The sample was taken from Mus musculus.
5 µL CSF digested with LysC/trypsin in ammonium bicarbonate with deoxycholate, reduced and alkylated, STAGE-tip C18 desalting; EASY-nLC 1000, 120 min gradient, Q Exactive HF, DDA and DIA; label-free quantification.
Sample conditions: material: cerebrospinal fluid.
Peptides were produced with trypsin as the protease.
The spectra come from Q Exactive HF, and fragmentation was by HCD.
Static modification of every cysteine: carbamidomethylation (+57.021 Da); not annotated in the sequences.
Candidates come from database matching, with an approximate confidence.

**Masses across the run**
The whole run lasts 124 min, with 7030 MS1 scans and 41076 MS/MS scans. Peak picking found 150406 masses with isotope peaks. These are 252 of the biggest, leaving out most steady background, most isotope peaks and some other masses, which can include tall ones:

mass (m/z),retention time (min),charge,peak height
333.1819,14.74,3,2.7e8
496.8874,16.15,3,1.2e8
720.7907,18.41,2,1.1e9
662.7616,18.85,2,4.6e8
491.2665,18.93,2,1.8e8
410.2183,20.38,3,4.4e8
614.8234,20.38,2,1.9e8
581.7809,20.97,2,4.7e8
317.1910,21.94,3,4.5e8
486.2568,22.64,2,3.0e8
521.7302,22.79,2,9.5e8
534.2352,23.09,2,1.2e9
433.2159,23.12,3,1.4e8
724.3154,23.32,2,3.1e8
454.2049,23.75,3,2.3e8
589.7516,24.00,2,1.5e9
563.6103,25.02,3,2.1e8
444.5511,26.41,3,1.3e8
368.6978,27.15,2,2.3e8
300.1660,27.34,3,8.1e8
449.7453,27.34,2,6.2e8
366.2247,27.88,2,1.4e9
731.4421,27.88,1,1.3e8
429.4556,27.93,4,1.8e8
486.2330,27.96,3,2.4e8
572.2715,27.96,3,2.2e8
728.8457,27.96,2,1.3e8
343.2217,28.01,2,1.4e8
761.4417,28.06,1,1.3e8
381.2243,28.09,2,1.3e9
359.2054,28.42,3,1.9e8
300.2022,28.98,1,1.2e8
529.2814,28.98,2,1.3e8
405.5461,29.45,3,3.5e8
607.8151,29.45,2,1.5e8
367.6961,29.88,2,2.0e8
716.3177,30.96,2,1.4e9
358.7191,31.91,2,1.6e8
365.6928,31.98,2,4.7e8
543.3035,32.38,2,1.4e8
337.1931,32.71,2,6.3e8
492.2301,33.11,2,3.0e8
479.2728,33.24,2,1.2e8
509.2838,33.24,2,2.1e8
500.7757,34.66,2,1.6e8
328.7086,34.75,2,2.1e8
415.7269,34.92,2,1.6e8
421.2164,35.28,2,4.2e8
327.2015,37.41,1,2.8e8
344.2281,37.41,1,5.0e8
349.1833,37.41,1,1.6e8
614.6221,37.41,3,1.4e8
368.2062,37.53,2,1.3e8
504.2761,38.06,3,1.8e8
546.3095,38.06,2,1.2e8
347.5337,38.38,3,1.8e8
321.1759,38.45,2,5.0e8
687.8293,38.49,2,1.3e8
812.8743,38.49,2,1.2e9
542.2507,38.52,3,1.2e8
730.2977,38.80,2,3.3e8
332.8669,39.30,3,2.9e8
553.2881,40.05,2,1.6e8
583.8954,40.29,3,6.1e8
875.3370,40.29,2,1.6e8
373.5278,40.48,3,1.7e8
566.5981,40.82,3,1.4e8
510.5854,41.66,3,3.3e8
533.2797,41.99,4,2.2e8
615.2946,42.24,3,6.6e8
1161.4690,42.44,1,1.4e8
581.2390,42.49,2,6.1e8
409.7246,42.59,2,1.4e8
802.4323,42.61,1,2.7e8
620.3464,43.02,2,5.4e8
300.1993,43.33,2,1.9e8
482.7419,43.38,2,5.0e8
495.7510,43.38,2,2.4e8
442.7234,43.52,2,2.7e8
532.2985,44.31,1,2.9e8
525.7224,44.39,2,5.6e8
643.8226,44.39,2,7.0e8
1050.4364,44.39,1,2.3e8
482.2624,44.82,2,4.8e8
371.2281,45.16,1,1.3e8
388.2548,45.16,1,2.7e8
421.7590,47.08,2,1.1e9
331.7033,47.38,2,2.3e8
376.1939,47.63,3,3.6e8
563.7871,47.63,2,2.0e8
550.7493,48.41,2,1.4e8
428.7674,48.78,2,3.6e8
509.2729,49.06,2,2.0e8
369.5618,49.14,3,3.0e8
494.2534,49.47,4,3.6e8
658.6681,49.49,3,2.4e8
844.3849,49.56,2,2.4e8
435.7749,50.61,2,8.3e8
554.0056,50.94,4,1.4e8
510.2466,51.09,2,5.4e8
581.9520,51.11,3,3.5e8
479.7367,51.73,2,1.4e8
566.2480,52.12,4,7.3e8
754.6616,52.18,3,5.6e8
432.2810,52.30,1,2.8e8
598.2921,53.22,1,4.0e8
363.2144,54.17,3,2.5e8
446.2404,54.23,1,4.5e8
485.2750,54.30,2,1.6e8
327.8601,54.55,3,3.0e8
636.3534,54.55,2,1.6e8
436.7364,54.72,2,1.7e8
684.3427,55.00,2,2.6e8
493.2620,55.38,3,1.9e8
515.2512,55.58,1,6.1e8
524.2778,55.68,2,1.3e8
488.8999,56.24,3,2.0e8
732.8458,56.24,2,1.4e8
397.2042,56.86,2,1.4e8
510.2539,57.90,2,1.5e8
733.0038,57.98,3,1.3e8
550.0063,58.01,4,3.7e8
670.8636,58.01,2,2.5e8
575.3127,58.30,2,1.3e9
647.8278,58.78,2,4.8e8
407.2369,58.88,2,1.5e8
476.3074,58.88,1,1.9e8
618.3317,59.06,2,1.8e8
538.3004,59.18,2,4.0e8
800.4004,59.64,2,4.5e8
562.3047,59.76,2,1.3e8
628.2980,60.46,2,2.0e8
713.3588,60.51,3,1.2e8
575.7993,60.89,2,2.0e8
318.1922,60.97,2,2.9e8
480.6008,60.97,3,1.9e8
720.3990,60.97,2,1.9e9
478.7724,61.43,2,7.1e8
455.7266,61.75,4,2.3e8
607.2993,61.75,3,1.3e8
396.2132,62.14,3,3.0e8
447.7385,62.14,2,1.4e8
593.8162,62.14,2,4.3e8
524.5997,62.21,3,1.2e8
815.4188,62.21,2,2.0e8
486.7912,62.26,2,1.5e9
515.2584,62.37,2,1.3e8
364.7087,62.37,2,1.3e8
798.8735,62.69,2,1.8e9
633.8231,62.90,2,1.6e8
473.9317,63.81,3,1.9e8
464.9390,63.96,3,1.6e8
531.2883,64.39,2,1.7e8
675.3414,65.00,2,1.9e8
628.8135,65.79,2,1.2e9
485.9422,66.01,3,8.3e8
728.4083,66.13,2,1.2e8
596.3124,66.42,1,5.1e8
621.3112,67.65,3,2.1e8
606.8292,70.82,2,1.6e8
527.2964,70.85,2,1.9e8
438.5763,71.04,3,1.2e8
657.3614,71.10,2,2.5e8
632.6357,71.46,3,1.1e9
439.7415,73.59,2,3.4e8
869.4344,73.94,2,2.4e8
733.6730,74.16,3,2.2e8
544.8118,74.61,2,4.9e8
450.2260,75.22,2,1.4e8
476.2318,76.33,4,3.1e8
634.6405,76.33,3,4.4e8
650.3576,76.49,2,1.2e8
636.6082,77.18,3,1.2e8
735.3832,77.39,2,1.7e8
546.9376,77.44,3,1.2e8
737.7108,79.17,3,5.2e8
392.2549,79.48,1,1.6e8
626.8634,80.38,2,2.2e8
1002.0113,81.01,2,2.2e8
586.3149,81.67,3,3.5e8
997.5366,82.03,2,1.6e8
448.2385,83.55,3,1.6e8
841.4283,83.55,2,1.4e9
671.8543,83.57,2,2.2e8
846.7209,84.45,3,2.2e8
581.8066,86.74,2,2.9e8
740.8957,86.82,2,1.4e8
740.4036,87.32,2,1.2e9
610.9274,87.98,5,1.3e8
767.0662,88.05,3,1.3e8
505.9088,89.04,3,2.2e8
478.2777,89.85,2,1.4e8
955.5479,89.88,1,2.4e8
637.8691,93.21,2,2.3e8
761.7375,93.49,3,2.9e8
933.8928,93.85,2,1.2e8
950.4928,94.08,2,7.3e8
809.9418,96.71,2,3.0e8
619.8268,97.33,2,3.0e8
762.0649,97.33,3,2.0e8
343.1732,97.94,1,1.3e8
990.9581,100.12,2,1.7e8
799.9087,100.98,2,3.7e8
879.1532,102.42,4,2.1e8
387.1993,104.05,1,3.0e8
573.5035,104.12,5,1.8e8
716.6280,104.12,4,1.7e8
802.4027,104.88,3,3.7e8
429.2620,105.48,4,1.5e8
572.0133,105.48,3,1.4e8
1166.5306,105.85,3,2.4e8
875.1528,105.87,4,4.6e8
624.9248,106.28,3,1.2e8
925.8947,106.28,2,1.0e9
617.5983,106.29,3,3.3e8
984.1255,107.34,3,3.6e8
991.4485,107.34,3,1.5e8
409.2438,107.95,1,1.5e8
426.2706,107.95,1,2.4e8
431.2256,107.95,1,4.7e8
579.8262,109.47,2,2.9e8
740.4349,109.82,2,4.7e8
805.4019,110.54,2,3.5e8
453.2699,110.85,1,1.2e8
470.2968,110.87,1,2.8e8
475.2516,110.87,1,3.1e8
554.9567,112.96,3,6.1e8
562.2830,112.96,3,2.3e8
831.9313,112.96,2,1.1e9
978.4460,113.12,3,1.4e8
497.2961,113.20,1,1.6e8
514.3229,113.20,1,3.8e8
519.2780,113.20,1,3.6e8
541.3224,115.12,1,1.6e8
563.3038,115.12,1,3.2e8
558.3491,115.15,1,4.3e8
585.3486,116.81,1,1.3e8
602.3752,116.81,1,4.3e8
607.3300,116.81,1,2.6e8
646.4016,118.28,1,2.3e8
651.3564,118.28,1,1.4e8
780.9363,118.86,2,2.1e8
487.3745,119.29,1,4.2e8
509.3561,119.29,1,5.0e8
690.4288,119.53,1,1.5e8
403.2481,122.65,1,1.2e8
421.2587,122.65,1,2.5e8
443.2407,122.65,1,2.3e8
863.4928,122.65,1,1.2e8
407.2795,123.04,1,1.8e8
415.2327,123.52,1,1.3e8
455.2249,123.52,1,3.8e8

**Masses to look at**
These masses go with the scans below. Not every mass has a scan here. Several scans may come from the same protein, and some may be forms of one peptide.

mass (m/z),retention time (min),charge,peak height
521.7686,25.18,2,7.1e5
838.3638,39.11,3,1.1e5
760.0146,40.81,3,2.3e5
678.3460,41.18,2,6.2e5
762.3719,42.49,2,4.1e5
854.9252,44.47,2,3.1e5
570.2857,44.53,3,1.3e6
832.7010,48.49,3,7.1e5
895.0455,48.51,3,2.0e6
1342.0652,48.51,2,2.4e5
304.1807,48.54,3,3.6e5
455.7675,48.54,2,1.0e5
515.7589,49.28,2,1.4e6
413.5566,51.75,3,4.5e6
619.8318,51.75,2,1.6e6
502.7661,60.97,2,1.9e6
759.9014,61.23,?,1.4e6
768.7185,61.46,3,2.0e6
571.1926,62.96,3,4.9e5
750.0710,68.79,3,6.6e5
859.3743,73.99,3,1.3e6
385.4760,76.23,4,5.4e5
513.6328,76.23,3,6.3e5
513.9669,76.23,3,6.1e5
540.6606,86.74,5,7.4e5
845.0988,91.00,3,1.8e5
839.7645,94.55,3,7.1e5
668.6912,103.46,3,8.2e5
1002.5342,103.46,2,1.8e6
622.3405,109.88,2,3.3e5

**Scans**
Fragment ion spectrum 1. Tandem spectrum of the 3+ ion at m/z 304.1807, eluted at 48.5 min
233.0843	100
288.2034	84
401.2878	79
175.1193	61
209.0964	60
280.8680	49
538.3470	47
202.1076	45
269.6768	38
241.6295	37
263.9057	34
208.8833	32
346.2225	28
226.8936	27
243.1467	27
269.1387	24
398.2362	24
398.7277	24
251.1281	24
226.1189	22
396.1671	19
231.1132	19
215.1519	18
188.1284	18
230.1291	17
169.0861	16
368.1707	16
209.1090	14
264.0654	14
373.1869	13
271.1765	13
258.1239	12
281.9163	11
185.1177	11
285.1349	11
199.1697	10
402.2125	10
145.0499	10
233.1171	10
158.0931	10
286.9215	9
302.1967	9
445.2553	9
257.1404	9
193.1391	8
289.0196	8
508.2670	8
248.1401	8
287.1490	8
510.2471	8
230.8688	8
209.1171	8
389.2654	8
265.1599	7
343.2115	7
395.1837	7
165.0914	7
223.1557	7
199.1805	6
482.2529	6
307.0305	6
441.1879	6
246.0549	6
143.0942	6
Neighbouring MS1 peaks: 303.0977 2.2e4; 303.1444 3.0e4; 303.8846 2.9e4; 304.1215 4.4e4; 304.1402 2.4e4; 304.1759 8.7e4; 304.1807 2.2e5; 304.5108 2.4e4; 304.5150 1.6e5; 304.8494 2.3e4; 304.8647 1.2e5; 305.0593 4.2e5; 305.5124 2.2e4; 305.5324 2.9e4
Peak labels:
175.12 → y1
288.20 → y2
401.29 → y3
538.35 → y4
269.68 → y4++
343.21 → y5++
226.12 → b2
373.19 → b3
510.25 → b4
158.09 → y1-NH3
271.18 → y2-NH3
398.73 → y6-NH3++
482.25 → a4
Assignment: PQFHILR
Probability: 0.98

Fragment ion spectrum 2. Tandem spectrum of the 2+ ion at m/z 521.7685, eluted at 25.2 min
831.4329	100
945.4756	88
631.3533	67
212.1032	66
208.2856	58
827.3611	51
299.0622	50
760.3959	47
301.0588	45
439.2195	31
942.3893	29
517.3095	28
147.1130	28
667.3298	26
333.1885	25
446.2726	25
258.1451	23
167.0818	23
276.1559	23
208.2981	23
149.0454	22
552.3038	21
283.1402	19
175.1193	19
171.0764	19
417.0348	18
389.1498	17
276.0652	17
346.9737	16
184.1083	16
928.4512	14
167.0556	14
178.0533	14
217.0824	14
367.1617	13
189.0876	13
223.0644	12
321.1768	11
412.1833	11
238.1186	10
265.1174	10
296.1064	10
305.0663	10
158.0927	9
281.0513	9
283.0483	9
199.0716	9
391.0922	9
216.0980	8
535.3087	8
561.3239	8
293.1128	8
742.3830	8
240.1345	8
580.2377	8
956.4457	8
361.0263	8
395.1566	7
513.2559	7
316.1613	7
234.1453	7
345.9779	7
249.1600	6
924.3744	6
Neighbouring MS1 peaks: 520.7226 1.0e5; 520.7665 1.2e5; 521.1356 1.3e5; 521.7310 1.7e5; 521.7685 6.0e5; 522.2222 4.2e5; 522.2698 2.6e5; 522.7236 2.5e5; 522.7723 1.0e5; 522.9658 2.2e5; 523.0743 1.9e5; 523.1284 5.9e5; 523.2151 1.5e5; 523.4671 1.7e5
Peak labels:
175.12 → y1
333.19 → y3
446.27 → y4
517.31 → y5
631.35 → y6
760.40 → y7
831.43 → y8
945.48 → y9
212.10 → b2
283.14 → b3
412.18 → b4
158.09 → y1-NH3
316.16 → y3-NH3
742.38 → y7-H2O
928.45 → y9-NH3
395.16 → b4-NH3
580.24 → b6-NH3
184.11 → a2
513.26 → prec-NH3++
Assignment: PNAENAISAR
Probability: 0.99

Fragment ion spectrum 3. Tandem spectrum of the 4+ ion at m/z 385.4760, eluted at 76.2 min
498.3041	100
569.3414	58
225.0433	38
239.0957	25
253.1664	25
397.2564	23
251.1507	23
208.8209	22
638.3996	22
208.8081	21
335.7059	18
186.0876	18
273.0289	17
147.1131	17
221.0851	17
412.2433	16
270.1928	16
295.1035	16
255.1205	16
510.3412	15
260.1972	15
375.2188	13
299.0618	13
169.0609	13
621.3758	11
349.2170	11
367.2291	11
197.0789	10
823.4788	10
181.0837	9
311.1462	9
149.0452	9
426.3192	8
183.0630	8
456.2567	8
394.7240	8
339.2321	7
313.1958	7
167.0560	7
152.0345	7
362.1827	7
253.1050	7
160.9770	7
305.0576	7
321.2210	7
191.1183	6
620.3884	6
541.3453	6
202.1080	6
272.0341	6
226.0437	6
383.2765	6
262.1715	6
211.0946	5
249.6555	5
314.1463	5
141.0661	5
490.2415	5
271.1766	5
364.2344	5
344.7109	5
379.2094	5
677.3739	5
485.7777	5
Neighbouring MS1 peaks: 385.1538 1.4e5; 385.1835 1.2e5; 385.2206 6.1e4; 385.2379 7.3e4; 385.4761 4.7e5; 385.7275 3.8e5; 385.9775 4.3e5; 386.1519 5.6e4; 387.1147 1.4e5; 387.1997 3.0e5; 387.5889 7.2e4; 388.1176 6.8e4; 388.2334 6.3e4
Peak labels:
147.11 → y1
260.20 → y2
397.26 → y3
510.34 → y4
638.40 → y5
823.48 → y7
412.24 → y7++
485.78 → y8++
270.19 → b2
383.28 → b3
498.30 → b4
249.66 → b4++
569.34 → b5
621.38 → y5-NH3
375.22 → y6-NH3++
253.17 → b2-NH3
541.35 → a5
186.09 → int(GQ)
251.15 → int(LH)
314.15 → int(GQQ)
364.23 → int(LHL)
379.21 → int(QLH)
456.26 → int(RLDA)
Assignment: LRLDAFGQQLHLK
Probability: 0.99

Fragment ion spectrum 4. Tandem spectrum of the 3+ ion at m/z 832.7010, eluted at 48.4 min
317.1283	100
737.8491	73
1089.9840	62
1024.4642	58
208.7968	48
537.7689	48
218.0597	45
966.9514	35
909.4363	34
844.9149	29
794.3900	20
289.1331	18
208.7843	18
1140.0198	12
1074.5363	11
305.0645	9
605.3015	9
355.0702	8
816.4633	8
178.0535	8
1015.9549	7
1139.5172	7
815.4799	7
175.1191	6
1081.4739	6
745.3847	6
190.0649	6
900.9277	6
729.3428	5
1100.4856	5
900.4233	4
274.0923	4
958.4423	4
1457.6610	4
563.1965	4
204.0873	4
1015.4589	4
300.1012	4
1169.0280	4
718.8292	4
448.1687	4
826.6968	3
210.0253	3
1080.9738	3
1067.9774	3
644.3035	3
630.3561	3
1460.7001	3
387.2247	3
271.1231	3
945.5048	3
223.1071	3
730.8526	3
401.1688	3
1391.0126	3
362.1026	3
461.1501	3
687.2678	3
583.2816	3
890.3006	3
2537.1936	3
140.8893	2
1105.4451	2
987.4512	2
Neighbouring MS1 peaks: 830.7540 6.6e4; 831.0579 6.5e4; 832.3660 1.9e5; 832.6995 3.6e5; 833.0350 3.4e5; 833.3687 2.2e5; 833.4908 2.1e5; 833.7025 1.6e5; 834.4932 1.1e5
Peak labels:
175.12 → y1
605.30 → y5
1074.54 → y9
537.77 → y9++
737.85 → y13++
794.39 → y14++
844.91 → y15++
909.44 → y16++
966.95 → y17++
1024.46 → y18++
1089.98 → y19++
1139.52 → y20++
218.06 → b2
317.13 → b3
448.17 → b4
563.20 → b5
1457.66 → y13-NH3
729.34 → y13-NH3++
900.42 → y16-H2O++
900.93 → y16-NH3++
958.44 → y17-NH3++
1015.46 → y18-H2O++
1015.95 → y18-NH3++
1080.97 → y19-H2O++
1081.47 → y19-NH3++
890.30 → b8-H2O
190.06 → a2
289.13 → a3
826.70 → prec-NH3+++
362.10 → int(MDD)
401.17 → int(PTSD)
461.15 → int(DDET)
644.30 → int(PTSDSR)
1140.02 → y20++ iso1
Assignment: CGVMDDETLPTSDSRPESQNTR isolated at M+1
Probability: 0.99

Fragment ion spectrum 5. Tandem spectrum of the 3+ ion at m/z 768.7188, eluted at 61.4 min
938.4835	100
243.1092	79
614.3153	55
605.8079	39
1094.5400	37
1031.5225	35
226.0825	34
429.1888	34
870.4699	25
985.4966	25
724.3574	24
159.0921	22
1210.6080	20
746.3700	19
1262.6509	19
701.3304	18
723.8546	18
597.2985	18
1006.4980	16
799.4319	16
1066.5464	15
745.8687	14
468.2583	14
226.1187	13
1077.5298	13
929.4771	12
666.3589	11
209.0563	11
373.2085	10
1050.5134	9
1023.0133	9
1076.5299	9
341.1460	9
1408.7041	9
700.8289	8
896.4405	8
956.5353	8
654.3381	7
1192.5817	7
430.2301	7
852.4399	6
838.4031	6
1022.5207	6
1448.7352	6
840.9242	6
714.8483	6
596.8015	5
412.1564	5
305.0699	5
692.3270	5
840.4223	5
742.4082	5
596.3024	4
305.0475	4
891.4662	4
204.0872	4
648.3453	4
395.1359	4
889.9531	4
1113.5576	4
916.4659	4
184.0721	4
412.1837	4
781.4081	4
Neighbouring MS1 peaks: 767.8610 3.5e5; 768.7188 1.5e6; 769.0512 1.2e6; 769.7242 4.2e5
Peak labels:
373.21 → y4
430.23 → y5
614.32 → y7
742.41 → y8
799.43 → y9
870.47 → y10
985.50 → y11
1113.56 → y12
1210.61 → y13
605.81 → y13++
1408.70 → y15
840.42 → y17++
889.95 → y18++
938.48 → y19++
1031.52 → y20++
243.11 → b2
429.19 → b3
781.41 → b6
896.44 → b7
1094.54 → b9
596.30 → b10++
596.80 → y13-H2O++
597.30 → y13-NH3++
929.48 → y19-H2O++
1022.52 → y20-H2O++
1023.01 → y20-NH3++
226.08 → b2-NH3
1076.53 → b9-H2O
1066.55 → a9
226.12 → int(PQ)
341.15 → int(PQD)
412.18 → int(PQDA)
468.26 → int(PVRD)
666.36 → int(PVRDPT)
159.09 → immonium W
840.92 → y17++ iso1
Assignment: NQWPVRDPTPQDAGKPSGPGSI
Probability: 0.99

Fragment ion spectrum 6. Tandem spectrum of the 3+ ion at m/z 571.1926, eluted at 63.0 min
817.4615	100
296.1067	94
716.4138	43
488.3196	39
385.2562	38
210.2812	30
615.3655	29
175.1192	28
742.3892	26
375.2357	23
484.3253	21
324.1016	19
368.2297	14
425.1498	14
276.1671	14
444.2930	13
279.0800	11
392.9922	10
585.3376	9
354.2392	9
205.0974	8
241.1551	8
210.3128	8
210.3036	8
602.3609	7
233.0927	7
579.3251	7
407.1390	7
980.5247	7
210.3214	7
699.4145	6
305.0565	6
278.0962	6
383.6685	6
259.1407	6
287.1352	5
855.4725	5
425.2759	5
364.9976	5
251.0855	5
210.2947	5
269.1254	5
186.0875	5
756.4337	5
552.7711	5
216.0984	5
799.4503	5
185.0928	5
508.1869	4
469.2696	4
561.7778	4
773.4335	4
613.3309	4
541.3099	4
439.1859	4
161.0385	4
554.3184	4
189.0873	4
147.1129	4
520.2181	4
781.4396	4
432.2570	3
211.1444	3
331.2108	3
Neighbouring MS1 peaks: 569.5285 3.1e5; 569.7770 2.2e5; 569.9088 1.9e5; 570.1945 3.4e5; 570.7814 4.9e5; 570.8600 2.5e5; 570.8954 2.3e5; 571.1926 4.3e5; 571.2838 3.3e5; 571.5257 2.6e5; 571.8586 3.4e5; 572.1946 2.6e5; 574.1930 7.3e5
Peak labels: nothing assigned
Assignment: none found
A peptide near this m/z would explain some peaks: CYTTMVPLR, charge 2, m/z 570.78; its peaks: y1 175.12, b2 324.10, y3 385.26, b3 425.15, y4 484.33, y5 615.37, y6 716.41, y7 817.46, y8 980.52

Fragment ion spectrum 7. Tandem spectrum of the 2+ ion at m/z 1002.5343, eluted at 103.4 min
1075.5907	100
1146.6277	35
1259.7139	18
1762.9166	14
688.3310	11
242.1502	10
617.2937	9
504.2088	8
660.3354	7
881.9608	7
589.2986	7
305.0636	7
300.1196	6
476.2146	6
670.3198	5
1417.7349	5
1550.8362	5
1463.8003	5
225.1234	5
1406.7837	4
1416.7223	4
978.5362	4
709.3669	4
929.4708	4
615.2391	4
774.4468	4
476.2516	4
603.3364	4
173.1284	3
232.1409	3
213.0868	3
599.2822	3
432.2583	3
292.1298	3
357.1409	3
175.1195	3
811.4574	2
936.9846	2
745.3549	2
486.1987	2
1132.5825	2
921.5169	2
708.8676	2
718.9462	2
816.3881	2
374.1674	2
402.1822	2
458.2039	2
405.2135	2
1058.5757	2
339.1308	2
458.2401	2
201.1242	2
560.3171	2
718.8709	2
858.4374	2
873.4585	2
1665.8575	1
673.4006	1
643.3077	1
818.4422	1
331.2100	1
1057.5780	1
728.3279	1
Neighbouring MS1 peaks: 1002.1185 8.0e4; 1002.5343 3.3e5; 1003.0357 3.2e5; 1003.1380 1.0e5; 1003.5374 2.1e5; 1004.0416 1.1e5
Peak labels:
175.12 → y1
232.14 → y2
331.21 → y3
432.26 → y4
560.32 → y5
673.40 → y6
774.45 → y7
921.52 → y8
978.54 → y9
1075.59 → y10
1146.63 → y11
1259.71 → y12
1406.78 → y13
1463.80 → y14
1550.84 → y15
1665.86 → y16
1762.92 → y17
881.96 → y17++
242.15 → b2
745.35 → b7
858.44 → b8
929.47 → b9
1057.58 → y10-H2O
936.98 → y18-H2O++
225.12 → b2-NH3
728.33 → b7-NH3
173.13 → int(TV-CO)
201.12 → int(TV)
213.09 → int(PD)
292.13 → int(SGF)
300.12 → int(PDS)
357.14 → int(PDSG)
405.21 → int(SGFL)
504.21 → int(PDSGF)
617.29 → int(PDSGFL)
1058.58 → y10-H2O iso1
Assignment: LQPDSGFLAPGFTLQTVGR
Probability: 0.99

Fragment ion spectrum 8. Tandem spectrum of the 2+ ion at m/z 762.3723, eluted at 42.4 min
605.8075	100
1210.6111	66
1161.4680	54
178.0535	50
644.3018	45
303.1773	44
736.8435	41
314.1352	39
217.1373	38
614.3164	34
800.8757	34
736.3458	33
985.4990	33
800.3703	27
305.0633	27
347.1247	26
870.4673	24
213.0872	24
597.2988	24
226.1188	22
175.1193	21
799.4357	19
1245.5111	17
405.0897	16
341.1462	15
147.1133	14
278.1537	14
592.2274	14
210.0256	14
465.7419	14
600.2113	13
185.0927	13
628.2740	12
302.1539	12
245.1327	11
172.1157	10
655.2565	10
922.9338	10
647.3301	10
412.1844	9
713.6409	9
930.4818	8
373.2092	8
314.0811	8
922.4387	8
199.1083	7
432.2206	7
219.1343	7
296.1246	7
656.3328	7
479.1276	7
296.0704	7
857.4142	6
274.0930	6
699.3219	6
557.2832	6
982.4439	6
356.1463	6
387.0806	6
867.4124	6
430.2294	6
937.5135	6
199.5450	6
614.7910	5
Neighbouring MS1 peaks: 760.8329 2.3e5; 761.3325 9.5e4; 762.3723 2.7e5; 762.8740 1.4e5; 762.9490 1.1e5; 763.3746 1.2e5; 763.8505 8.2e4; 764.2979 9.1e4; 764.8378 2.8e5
Against scan 5, this peptide measures about 780.40 Da lighter. Recurring here: scan 5's y4, y5, y7, y9, y10, y11, y13 and y13++. Moved by the same mass: scan 5's b9 to 314.14 (b3 here).
Peak labels:
219.13 → y2
373.21 → y4
430.23 → y5
614.32 → y7
799.44 → y9
870.47 → y10
985.50 → y11
557.28 → y12++
1210.61 → y13
605.81 → y13++
656.33 → y14++
213.09 → b2
314.14 → b3
597.30 → y13-NH3++
647.33 → y14-H2O++
296.12 → b3-H2O
644.30 → b14-H2O++
185.09 → a2
341.15 → int(PQD)
412.18 → int(PQDA)
Assignment: DPTPQDAGKPSGPGSI
Probability: 0.99

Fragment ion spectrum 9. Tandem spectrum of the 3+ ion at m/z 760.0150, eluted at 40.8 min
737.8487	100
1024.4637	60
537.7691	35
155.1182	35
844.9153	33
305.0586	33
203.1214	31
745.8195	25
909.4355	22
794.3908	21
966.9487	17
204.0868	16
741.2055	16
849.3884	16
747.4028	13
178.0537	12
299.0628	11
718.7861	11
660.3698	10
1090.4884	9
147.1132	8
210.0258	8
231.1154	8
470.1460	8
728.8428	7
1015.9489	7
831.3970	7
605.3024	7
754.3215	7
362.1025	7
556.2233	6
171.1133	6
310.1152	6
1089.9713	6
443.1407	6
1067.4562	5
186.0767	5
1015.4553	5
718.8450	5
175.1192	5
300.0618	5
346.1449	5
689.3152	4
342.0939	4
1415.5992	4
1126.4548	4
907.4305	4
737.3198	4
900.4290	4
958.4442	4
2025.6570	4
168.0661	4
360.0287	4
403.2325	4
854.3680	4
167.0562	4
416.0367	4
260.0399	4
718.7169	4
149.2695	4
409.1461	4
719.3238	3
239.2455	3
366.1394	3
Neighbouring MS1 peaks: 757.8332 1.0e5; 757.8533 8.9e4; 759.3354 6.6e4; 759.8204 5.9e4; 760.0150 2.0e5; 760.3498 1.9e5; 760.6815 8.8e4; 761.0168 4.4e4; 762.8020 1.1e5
Peak labels:
175.12 → y1
605.30 → y5
831.40 → y7
537.77 → y9++
737.85 → y13++
794.39 → y14++
844.92 → y15++
909.44 → y16++
966.95 → y17++
1024.46 → y18++
231.12 → b2
346.14 → b3
728.84 → y13-H2O++
900.43 → y16-H2O++
958.44 → y17-NH3++
1015.46 → y18-H2O++
1015.95 → y18-NH3++
203.12 → a2
362.10 → int(MDD)
Assignment: VMDDETLPTSDSRPESQNTR
Probability: 0.99

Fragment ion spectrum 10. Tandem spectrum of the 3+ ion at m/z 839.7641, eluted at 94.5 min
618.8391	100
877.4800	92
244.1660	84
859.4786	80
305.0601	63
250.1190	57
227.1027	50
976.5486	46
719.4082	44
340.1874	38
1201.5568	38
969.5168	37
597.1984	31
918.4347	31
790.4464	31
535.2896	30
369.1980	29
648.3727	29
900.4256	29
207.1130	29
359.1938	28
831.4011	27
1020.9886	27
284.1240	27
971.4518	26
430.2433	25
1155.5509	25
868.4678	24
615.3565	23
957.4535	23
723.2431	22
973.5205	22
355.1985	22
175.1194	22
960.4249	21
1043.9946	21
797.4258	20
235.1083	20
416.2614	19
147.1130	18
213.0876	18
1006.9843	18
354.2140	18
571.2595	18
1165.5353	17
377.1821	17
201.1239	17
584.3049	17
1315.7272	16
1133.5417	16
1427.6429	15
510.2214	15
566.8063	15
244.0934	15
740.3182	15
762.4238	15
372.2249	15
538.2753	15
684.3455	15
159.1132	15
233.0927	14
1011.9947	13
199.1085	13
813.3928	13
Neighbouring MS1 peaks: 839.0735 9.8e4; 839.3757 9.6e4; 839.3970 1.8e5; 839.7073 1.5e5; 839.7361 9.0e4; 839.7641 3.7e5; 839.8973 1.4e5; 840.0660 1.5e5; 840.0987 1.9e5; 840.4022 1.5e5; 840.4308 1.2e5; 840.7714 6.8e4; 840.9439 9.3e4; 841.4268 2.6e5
Peak labels:
147.11 → y1
244.17 → y2
372.22 → y3
535.29 → y4
648.37 → y5
719.41 → y6
790.45 → y7
877.48 → y8
976.55 → y9
1315.73 → y12
831.40 → b9
918.43 → b10
1201.56 → b13
1427.64 → b15
354.21 → y3-H2O
355.20 → y3-NH3
813.39 → b9-H2O
900.43 → b10-H2O
284.12 → int(PAD)
340.19 → int(PEL)
510.22 → int(PADPE)
Assignment: VMASGSGQLSPADPELVSAALYQPK isolated at M+1
Probability: 0.99

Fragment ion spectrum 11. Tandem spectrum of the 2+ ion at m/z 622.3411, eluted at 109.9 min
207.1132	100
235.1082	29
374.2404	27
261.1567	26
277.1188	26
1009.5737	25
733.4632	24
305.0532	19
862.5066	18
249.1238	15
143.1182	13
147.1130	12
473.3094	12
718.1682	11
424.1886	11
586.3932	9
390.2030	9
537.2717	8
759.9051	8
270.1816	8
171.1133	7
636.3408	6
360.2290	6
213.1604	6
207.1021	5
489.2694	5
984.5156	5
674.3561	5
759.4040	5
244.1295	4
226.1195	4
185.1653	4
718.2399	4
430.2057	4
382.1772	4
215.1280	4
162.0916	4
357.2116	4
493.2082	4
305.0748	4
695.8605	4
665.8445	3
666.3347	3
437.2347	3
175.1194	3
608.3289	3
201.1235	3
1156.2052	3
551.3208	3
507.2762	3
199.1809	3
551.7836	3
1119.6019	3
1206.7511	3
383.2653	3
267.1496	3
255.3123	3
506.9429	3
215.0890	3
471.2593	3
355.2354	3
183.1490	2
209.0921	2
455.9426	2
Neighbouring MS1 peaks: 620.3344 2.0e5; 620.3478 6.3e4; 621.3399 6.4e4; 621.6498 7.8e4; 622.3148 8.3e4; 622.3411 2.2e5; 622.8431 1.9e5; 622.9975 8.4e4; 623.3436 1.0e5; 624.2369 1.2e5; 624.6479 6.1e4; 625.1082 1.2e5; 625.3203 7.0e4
Peak labels:
147.11 → y1
261.16 → y2
374.24 → y3
473.31 → y4
586.39 → y5
733.46 → y6
862.51 → y7
1009.57 → y8
235.11 → b2
382.18 → b3
244.13 → y2-NH3
357.21 → y3-NH3
493.21 → b4-H2O
207.11 → a2
185.17 → int(LV-CO)
213.16 → int(LV)
249.12 → int(FE-CO)
277.12 → int(FE)
360.23 → int(FLV)
390.20 → int(EFL)
424.19 → int(FFE)
489.27 → int(EFLV)
537.27 → int(FEFL)
Assignment: SFFEFLVLNK
Probability: 0.99

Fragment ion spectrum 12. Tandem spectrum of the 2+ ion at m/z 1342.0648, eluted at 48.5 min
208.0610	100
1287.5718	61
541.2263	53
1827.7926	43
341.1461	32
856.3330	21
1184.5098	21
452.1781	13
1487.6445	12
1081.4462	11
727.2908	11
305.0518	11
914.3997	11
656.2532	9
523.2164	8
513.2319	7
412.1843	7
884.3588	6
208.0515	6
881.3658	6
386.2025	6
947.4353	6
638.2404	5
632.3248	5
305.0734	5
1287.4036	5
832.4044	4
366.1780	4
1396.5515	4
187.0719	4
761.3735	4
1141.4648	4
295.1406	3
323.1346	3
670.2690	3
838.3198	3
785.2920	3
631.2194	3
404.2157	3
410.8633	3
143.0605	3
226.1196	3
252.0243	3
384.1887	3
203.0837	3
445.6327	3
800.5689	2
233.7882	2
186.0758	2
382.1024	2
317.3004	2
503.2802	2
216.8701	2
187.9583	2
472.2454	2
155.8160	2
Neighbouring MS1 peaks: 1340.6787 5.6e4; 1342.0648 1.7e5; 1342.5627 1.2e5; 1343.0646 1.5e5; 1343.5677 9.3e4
Peak labels:
404.22 → y3
503.28 → y4
632.32 → y5
761.37 → y6
832.40 → y7
947.44 → y8
1287.57 → y12
1487.64 → y14
1827.79 → y18
914.40 → y18++
1184.51 → y24++
187.07 → b2
541.23 → b6
656.25 → b7
727.29 → b8
856.33 → b9
1081.45 → b12
1396.55 → b15
386.20 → y3-H2O
452.18 → b5-H2O
523.22 → b6-H2O
638.24 → b7-H2O
838.32 → b9-H2O
513.23 → a6
226.12 → int(PGA)
341.15 → int(PGAD)
412.18 → int(PGADA)
Assignment: DAEPGADAEPGADAEPGADDAEEVEQK
Probability: 0.99

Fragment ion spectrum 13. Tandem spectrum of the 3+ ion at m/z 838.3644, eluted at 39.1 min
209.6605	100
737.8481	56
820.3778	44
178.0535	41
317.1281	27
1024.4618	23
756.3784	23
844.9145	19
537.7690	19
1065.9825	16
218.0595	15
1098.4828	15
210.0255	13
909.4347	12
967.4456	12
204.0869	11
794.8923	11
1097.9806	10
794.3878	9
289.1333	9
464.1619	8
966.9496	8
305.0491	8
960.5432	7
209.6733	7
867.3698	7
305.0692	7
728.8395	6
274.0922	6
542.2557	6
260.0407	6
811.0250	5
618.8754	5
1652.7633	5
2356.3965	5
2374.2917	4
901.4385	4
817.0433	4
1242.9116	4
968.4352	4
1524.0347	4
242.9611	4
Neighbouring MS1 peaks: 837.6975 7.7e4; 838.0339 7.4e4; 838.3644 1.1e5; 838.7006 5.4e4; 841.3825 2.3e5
Peak labels:
537.77 → y9++
737.85 → y13++
794.39 → y14++
844.91 → y15++
909.43 → y16++
966.95 → y17++
1024.46 → y18++
1097.98 → y19++
218.06 → b2
317.13 → b3
464.16 → b4
728.84 → y13-H2O++
1065.98 → y19-CH4SO++
289.13 → a3
794.89 → y14++ iso1
967.45 → y17++ iso1
1098.48 → y19++ iso1
Assignment: CGVM(+15.99)DDETLPTSDSRPESQNTR isolated at M+2
Probability: 0.90

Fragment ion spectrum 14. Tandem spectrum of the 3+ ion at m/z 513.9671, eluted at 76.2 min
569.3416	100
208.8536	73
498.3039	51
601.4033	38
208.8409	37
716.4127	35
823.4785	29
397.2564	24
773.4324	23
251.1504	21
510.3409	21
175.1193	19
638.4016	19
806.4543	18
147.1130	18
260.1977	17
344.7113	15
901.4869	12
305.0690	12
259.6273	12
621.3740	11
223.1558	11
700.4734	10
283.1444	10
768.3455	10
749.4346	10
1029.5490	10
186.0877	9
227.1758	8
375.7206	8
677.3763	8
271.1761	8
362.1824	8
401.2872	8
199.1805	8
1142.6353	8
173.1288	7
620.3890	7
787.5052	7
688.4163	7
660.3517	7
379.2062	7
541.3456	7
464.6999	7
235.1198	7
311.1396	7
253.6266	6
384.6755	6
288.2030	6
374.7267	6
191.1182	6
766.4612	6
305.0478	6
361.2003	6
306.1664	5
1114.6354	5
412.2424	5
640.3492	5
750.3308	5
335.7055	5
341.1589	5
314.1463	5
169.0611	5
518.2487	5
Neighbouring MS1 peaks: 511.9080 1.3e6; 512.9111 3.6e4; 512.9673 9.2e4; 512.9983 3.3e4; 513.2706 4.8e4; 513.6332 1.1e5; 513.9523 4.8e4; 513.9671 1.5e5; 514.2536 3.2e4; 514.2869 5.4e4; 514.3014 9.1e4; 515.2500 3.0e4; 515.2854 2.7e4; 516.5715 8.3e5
Peak labels:
147.11 → y1
260.20 → y2
397.26 → y3
510.34 → y4
638.40 → y5
766.46 → y6
823.48 → y7
412.24 → y7++
498.30 → b4
569.34 → b5
716.41 → b6
773.43 → b7
901.49 → b8
1029.55 → b9
1142.64 → b10
640.35 → b11++
621.37 → y5-NH3
749.43 → y6-NH3
806.45 → y7-NH3
541.35 → a5
688.42 → a6
1114.64 → a10
186.09 → int(GQ)
223.16 → int(LH-CO)
251.15 → int(LH)
314.15 → int(GQQ)
379.21 → int(QLH)
Assignment: LRLDAFGQQLHLK isolated at M+1
Probability: 0.99

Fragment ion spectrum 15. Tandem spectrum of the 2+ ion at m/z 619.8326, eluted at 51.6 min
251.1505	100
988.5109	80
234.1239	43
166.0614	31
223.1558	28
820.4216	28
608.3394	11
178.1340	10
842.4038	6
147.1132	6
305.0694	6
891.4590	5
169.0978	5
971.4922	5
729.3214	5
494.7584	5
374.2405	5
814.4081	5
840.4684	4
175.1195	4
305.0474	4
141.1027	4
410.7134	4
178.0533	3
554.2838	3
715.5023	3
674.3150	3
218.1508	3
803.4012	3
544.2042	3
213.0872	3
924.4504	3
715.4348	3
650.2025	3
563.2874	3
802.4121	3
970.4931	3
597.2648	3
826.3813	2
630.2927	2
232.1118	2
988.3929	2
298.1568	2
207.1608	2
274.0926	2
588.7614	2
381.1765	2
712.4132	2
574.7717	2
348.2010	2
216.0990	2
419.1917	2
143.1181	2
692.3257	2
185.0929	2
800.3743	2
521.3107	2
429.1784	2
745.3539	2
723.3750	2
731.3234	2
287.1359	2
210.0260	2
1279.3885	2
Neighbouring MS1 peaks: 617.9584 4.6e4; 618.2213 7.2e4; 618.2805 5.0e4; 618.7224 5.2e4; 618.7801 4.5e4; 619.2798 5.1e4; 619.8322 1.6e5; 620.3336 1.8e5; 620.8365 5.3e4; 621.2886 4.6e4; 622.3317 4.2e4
Peak labels:
147.11 → y1
374.24 → y3
521.31 → y4
608.34 → y5
723.38 → y6
820.42 → y7
410.71 → y7++
891.46 → y8
988.51 → y9
494.76 → y9++
563.29 → y10++
251.15 → b2
348.20 → b3
802.41 → y7-H2O
803.40 → y7-NH3
970.49 → y9-H2O
971.49 → y9-NH3
554.28 → y10-H2O++
223.16 → a2
141.10 → int(PA-CO)
169.10 → int(PA)
185.09 → int(PD-CO)
213.09 → int(PD)
381.18 → int(PAPD)
674.32 → int(PDSFNL)
Assignment: LHPAPDSFNLK
Probability: 0.99

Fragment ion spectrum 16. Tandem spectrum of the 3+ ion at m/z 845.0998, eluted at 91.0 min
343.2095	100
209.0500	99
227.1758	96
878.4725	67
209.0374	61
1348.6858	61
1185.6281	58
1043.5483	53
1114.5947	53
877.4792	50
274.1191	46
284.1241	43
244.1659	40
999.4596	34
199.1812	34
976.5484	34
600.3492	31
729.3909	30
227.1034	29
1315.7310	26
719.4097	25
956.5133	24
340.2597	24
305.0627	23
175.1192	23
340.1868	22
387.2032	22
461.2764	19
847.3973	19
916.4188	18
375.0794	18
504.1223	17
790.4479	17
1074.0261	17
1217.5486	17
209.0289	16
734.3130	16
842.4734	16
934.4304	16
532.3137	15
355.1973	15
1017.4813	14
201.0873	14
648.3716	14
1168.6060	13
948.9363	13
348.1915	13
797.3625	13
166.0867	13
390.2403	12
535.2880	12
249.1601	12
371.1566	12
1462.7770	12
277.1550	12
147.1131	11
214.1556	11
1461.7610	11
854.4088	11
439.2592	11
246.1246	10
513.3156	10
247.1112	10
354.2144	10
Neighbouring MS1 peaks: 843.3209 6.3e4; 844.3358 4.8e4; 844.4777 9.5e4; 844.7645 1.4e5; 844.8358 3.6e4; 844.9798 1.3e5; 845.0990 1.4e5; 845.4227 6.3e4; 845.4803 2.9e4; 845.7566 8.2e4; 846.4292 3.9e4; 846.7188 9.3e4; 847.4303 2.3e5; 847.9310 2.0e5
Peak labels:
147.11 → y1
244.17 → y2
535.29 → y4
648.37 → y5
719.41 → y6
790.45 → y7
877.48 → y8
976.55 → y9
1315.73 → y12
247.11 → b2
734.31 → b8
847.40 → b9
934.43 → b10
1217.55 → b13
354.21 → y3-H2O
355.20 → y3-NH3
916.42 → b10-H2O
Assignment: VM(+15.99)ASGSGQLSPADPELVSAALYQPK isolated at M+1
Probability: 0.99

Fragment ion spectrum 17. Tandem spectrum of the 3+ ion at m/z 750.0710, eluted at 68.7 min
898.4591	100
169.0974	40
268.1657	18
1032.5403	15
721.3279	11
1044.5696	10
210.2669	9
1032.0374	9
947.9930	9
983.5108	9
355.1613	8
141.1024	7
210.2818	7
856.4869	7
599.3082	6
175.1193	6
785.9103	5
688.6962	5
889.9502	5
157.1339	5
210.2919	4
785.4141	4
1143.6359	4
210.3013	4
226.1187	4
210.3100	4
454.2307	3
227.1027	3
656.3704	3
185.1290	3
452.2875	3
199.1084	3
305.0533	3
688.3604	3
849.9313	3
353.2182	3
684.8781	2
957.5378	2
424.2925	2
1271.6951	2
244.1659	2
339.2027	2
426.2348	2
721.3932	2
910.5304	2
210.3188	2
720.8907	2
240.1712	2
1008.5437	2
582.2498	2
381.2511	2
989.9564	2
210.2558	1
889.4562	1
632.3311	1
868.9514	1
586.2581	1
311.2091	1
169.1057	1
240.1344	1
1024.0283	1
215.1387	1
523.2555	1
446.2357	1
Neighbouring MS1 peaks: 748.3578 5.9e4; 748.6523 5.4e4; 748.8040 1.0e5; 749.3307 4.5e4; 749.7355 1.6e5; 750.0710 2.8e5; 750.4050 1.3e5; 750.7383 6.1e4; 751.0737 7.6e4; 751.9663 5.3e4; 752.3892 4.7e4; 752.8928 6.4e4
Peak labels:
175.12 → y1
910.53 → y7
656.37 → y11++
720.89 → y12++
785.41 → y13++
849.93 → y14++
898.46 → y15++
947.99 → y16++
983.51 → y17++
1032.04 → y18++
688.36 → y18+++
185.13 → b2
353.22 → b4
452.29 → b5
889.46 → y15-H2O++
889.95 → y15-NH3++
157.13 → a2
424.29 → a5
141.10 → int(AP-CO)
169.10 → int(AP)
199.11 → int(PE-CO)
226.12 → int(PQ)
227.10 → int(PE)
240.13 → int(APA)
268.17 → int(PAV)
339.20 → int(APAV)
688.70 → y18+++ iso1
721.39 → y12++ iso1
785.91 → y13++ iso1
1032.54 → y18++ iso1
Assignment: LAPAVPEEESSARPQFHILR isolated at M+1
Probability: 0.99

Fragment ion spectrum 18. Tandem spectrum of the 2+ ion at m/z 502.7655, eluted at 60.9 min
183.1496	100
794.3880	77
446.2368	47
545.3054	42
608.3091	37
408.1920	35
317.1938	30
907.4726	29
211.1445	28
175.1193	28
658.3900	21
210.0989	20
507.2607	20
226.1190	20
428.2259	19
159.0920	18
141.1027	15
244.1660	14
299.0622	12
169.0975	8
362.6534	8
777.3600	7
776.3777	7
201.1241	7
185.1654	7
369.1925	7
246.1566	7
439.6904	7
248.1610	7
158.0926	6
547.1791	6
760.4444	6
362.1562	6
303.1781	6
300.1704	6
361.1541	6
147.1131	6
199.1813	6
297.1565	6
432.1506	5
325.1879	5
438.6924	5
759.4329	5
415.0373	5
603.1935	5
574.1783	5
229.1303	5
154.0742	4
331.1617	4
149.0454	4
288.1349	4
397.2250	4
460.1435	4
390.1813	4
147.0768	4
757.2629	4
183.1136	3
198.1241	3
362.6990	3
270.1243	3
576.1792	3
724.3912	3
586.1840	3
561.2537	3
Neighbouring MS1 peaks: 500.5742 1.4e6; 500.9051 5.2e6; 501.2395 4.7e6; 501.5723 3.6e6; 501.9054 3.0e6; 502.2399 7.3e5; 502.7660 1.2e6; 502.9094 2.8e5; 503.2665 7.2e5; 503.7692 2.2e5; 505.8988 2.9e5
Peak labels:
147.11 → y1
248.16 → y2
408.19 → y3
507.26 → y4
608.31 → y5
794.39 → y6
907.47 → y7
211.14 → b2
397.23 → b3
390.18 → y3-H2O
776.38 → y6-H2O
777.36 → y6-NH3
183.15 → a2
183.11 → int(TV-H2O)
201.12 → int(TV)
270.12 → int(WT-H2O)
288.13 → int(WT)
300.17 → int(LW)
361.15 → int(TVC)
159.09 → immonium W
Assignment: PLWTVCTK
Probability: 0.99

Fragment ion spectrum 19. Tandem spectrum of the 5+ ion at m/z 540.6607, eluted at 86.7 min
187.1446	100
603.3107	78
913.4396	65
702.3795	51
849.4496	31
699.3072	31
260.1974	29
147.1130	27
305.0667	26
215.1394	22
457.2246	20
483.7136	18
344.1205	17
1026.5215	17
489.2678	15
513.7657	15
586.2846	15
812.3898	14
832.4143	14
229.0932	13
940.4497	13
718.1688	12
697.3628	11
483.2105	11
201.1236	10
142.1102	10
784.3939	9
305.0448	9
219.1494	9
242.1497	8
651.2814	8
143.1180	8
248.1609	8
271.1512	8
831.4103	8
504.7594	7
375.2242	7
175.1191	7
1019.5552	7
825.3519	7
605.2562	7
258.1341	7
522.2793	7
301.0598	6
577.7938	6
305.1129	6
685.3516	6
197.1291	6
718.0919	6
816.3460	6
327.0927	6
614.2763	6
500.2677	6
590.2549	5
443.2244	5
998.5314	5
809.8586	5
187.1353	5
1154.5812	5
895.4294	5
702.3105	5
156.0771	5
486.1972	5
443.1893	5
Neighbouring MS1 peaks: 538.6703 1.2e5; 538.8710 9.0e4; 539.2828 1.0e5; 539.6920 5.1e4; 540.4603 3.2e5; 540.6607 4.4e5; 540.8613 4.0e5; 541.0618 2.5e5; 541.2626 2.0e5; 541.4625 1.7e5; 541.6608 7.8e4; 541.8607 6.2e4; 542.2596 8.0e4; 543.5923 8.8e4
Peak labels: nothing assigned
Assignment: none found

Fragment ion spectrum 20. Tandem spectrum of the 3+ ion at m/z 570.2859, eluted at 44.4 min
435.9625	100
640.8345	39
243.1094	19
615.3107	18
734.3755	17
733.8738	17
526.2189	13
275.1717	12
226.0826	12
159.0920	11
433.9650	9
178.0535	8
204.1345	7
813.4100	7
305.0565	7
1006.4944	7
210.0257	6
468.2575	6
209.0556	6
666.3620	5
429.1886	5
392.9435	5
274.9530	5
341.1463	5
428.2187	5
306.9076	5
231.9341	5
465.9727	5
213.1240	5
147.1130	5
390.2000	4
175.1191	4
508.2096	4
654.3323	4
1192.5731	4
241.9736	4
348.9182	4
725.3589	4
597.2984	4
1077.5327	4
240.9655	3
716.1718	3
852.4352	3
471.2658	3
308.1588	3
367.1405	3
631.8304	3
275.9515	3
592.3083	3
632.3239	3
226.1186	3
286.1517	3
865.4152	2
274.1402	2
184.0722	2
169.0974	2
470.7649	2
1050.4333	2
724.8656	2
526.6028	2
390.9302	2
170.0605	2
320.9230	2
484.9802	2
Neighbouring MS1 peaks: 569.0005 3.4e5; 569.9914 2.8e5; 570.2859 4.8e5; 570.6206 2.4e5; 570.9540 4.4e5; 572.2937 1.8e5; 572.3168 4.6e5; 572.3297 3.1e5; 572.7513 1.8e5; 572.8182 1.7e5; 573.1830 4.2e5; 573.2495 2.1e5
Relative to scan 5, this peptide measures about 595.30 Da lighter. Shared peaks include scan 5's b2 and b3. Moved by the same mass: that scan's y8 to 147.11 (y1 here), y9 to 204.13 (y2 here), y10 to 275.17 (y3 here), y11 to 390.20 (y4 here), y13 to 615.31 (y6 here).
Peak labels:
147.11 → y1
204.13 → y2
275.17 → y3
390.20 → y4
615.31 → y6
308.16 → y6++
813.41 → y8
592.31 → y11++
640.83 → y12++
733.87 → y13++
243.11 → b2
429.19 → b3
597.30 → y6-H2O
631.83 → y12-H2O++
632.32 → y12-NH3++
724.87 → y13-H2O++
725.36 → y13-NH3++
226.08 → b2-NH3
341.15 → int(PQD)
468.26 → int(PVRD)
666.36 → int(PVRDPT)
159.09 → immonium W
734.38 → y13++ iso1
Assignment: NQWPVRDPTPQDAGK
Probability: 0.99

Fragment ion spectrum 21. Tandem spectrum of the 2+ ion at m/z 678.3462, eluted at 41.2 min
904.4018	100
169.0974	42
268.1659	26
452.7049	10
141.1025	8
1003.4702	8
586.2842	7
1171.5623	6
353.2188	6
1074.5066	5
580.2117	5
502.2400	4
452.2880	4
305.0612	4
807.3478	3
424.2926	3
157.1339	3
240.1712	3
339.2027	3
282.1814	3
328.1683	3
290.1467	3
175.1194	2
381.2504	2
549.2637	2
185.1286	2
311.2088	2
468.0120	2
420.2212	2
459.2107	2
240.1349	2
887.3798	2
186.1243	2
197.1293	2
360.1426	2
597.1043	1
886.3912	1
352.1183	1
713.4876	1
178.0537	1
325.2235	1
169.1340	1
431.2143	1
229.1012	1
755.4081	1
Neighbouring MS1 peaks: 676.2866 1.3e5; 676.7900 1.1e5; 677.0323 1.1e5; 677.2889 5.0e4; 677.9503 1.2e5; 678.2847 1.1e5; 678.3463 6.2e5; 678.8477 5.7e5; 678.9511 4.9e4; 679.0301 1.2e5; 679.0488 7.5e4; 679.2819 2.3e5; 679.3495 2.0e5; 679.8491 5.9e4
Peak labels:
175.12 → y1
420.22 → y4
549.26 → y5
807.35 → y7
904.40 → y8
452.70 → y8++
1003.47 → y9
502.24 → y9++
1074.51 → y10
1171.56 → y11
586.28 → y11++
185.13 → b2
282.18 → b3
353.22 → b4
452.29 → b5
886.39 → y8-H2O
887.38 → y8-NH3
157.13 → a2
325.22 → a4
424.29 → a5
141.10 → int(AP-CO)
169.10 → int(AP)
169.13 → int(VP-CO)
197.13 → int(VP)
240.13 → int(APA)
268.17 → int(PAV)
339.20 → int(APAV)
Assignment: LAPAVPEEESSAR
Probability: 0.99

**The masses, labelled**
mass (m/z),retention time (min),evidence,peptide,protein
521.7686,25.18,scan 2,PNAENAISAR,Plbd2
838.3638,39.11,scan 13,CGVM(+15.99)DDETLPTSDSRPESQNTR isolated at M+2,Adamts1
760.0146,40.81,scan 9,VMDDETLPTSDSRPESQNTR,Adamts1
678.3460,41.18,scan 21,LAPAVPEEESSAR,Adamts1
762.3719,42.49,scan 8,DPTPQDAGKPSGPGSI,Adamts1
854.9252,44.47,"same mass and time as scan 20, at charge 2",NQWPVRDPTPQDAGK,Adamts1
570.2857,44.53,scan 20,NQWPVRDPTPQDAGK,Adamts1
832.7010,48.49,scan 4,CGVMDDETLPTSDSRPESQNTR isolated at M+1,Adamts1
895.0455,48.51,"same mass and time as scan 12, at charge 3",DAEPGADAEPGADAEPGADDAEEVEQK,Pnoc
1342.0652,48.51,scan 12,DAEPGADAEPGADAEPGADDAEEVEQK,Pnoc
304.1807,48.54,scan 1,PQFHILR,Adamts1
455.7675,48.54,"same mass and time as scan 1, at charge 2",PQFHILR,Adamts1
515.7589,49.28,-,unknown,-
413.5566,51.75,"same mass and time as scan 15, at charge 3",LHPAPDSFNLK,Pnoc
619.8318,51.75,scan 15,LHPAPDSFNLK,Pnoc
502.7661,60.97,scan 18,PLWTVCTK,Pnoc
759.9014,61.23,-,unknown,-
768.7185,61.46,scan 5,NQWPVRDPTPQDAGKPSGPGSI,Adamts1
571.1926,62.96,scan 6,unknown,-
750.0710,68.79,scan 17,LAPAVPEEESSARPQFHILR isolated at M+1,Adamts1
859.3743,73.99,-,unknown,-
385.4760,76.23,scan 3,LRLDAFGQQLHLK,Adamts1
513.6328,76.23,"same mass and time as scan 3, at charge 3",LRLDAFGQQLHLK,Adamts1
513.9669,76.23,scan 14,LRLDAFGQQLHLK isolated at M+1,Adamts1
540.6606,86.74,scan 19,unknown,-
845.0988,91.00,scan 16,VM(+15.99)ASGSGQLSPADPELVSAALYQPK isolated at M+1,Pnoc
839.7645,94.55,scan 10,VMASGSGQLSPADPELVSAALYQPK isolated at M+1,Pnoc
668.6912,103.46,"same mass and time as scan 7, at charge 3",LQPDSGFLAPGFTLQTVGR,Adamts1
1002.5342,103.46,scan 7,LQPDSGFLAPGFTLQTVGR,Adamts1
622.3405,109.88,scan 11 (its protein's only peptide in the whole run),SFFEFLVLNK,Adgrb3 (rests on one peptide)

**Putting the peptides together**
- Scans 1, 3, 4, 5, 7, 8, 9, 13, 14, 17, 20 and 21: 10 peptides of A disintegrin and metalloproteinase with thrombospondin motifs 1 (Adamts1, P97857). These scans cover residues 81-112, 176-195 and 206-249 of its 968 residues.
- Scans 10, 12, 15, 16 and 18: 4 peptides of Prepronociceptin (Pnoc, Q64387). These scans cover residues 32-42, 56-88 and 109-135 of its 187 residues.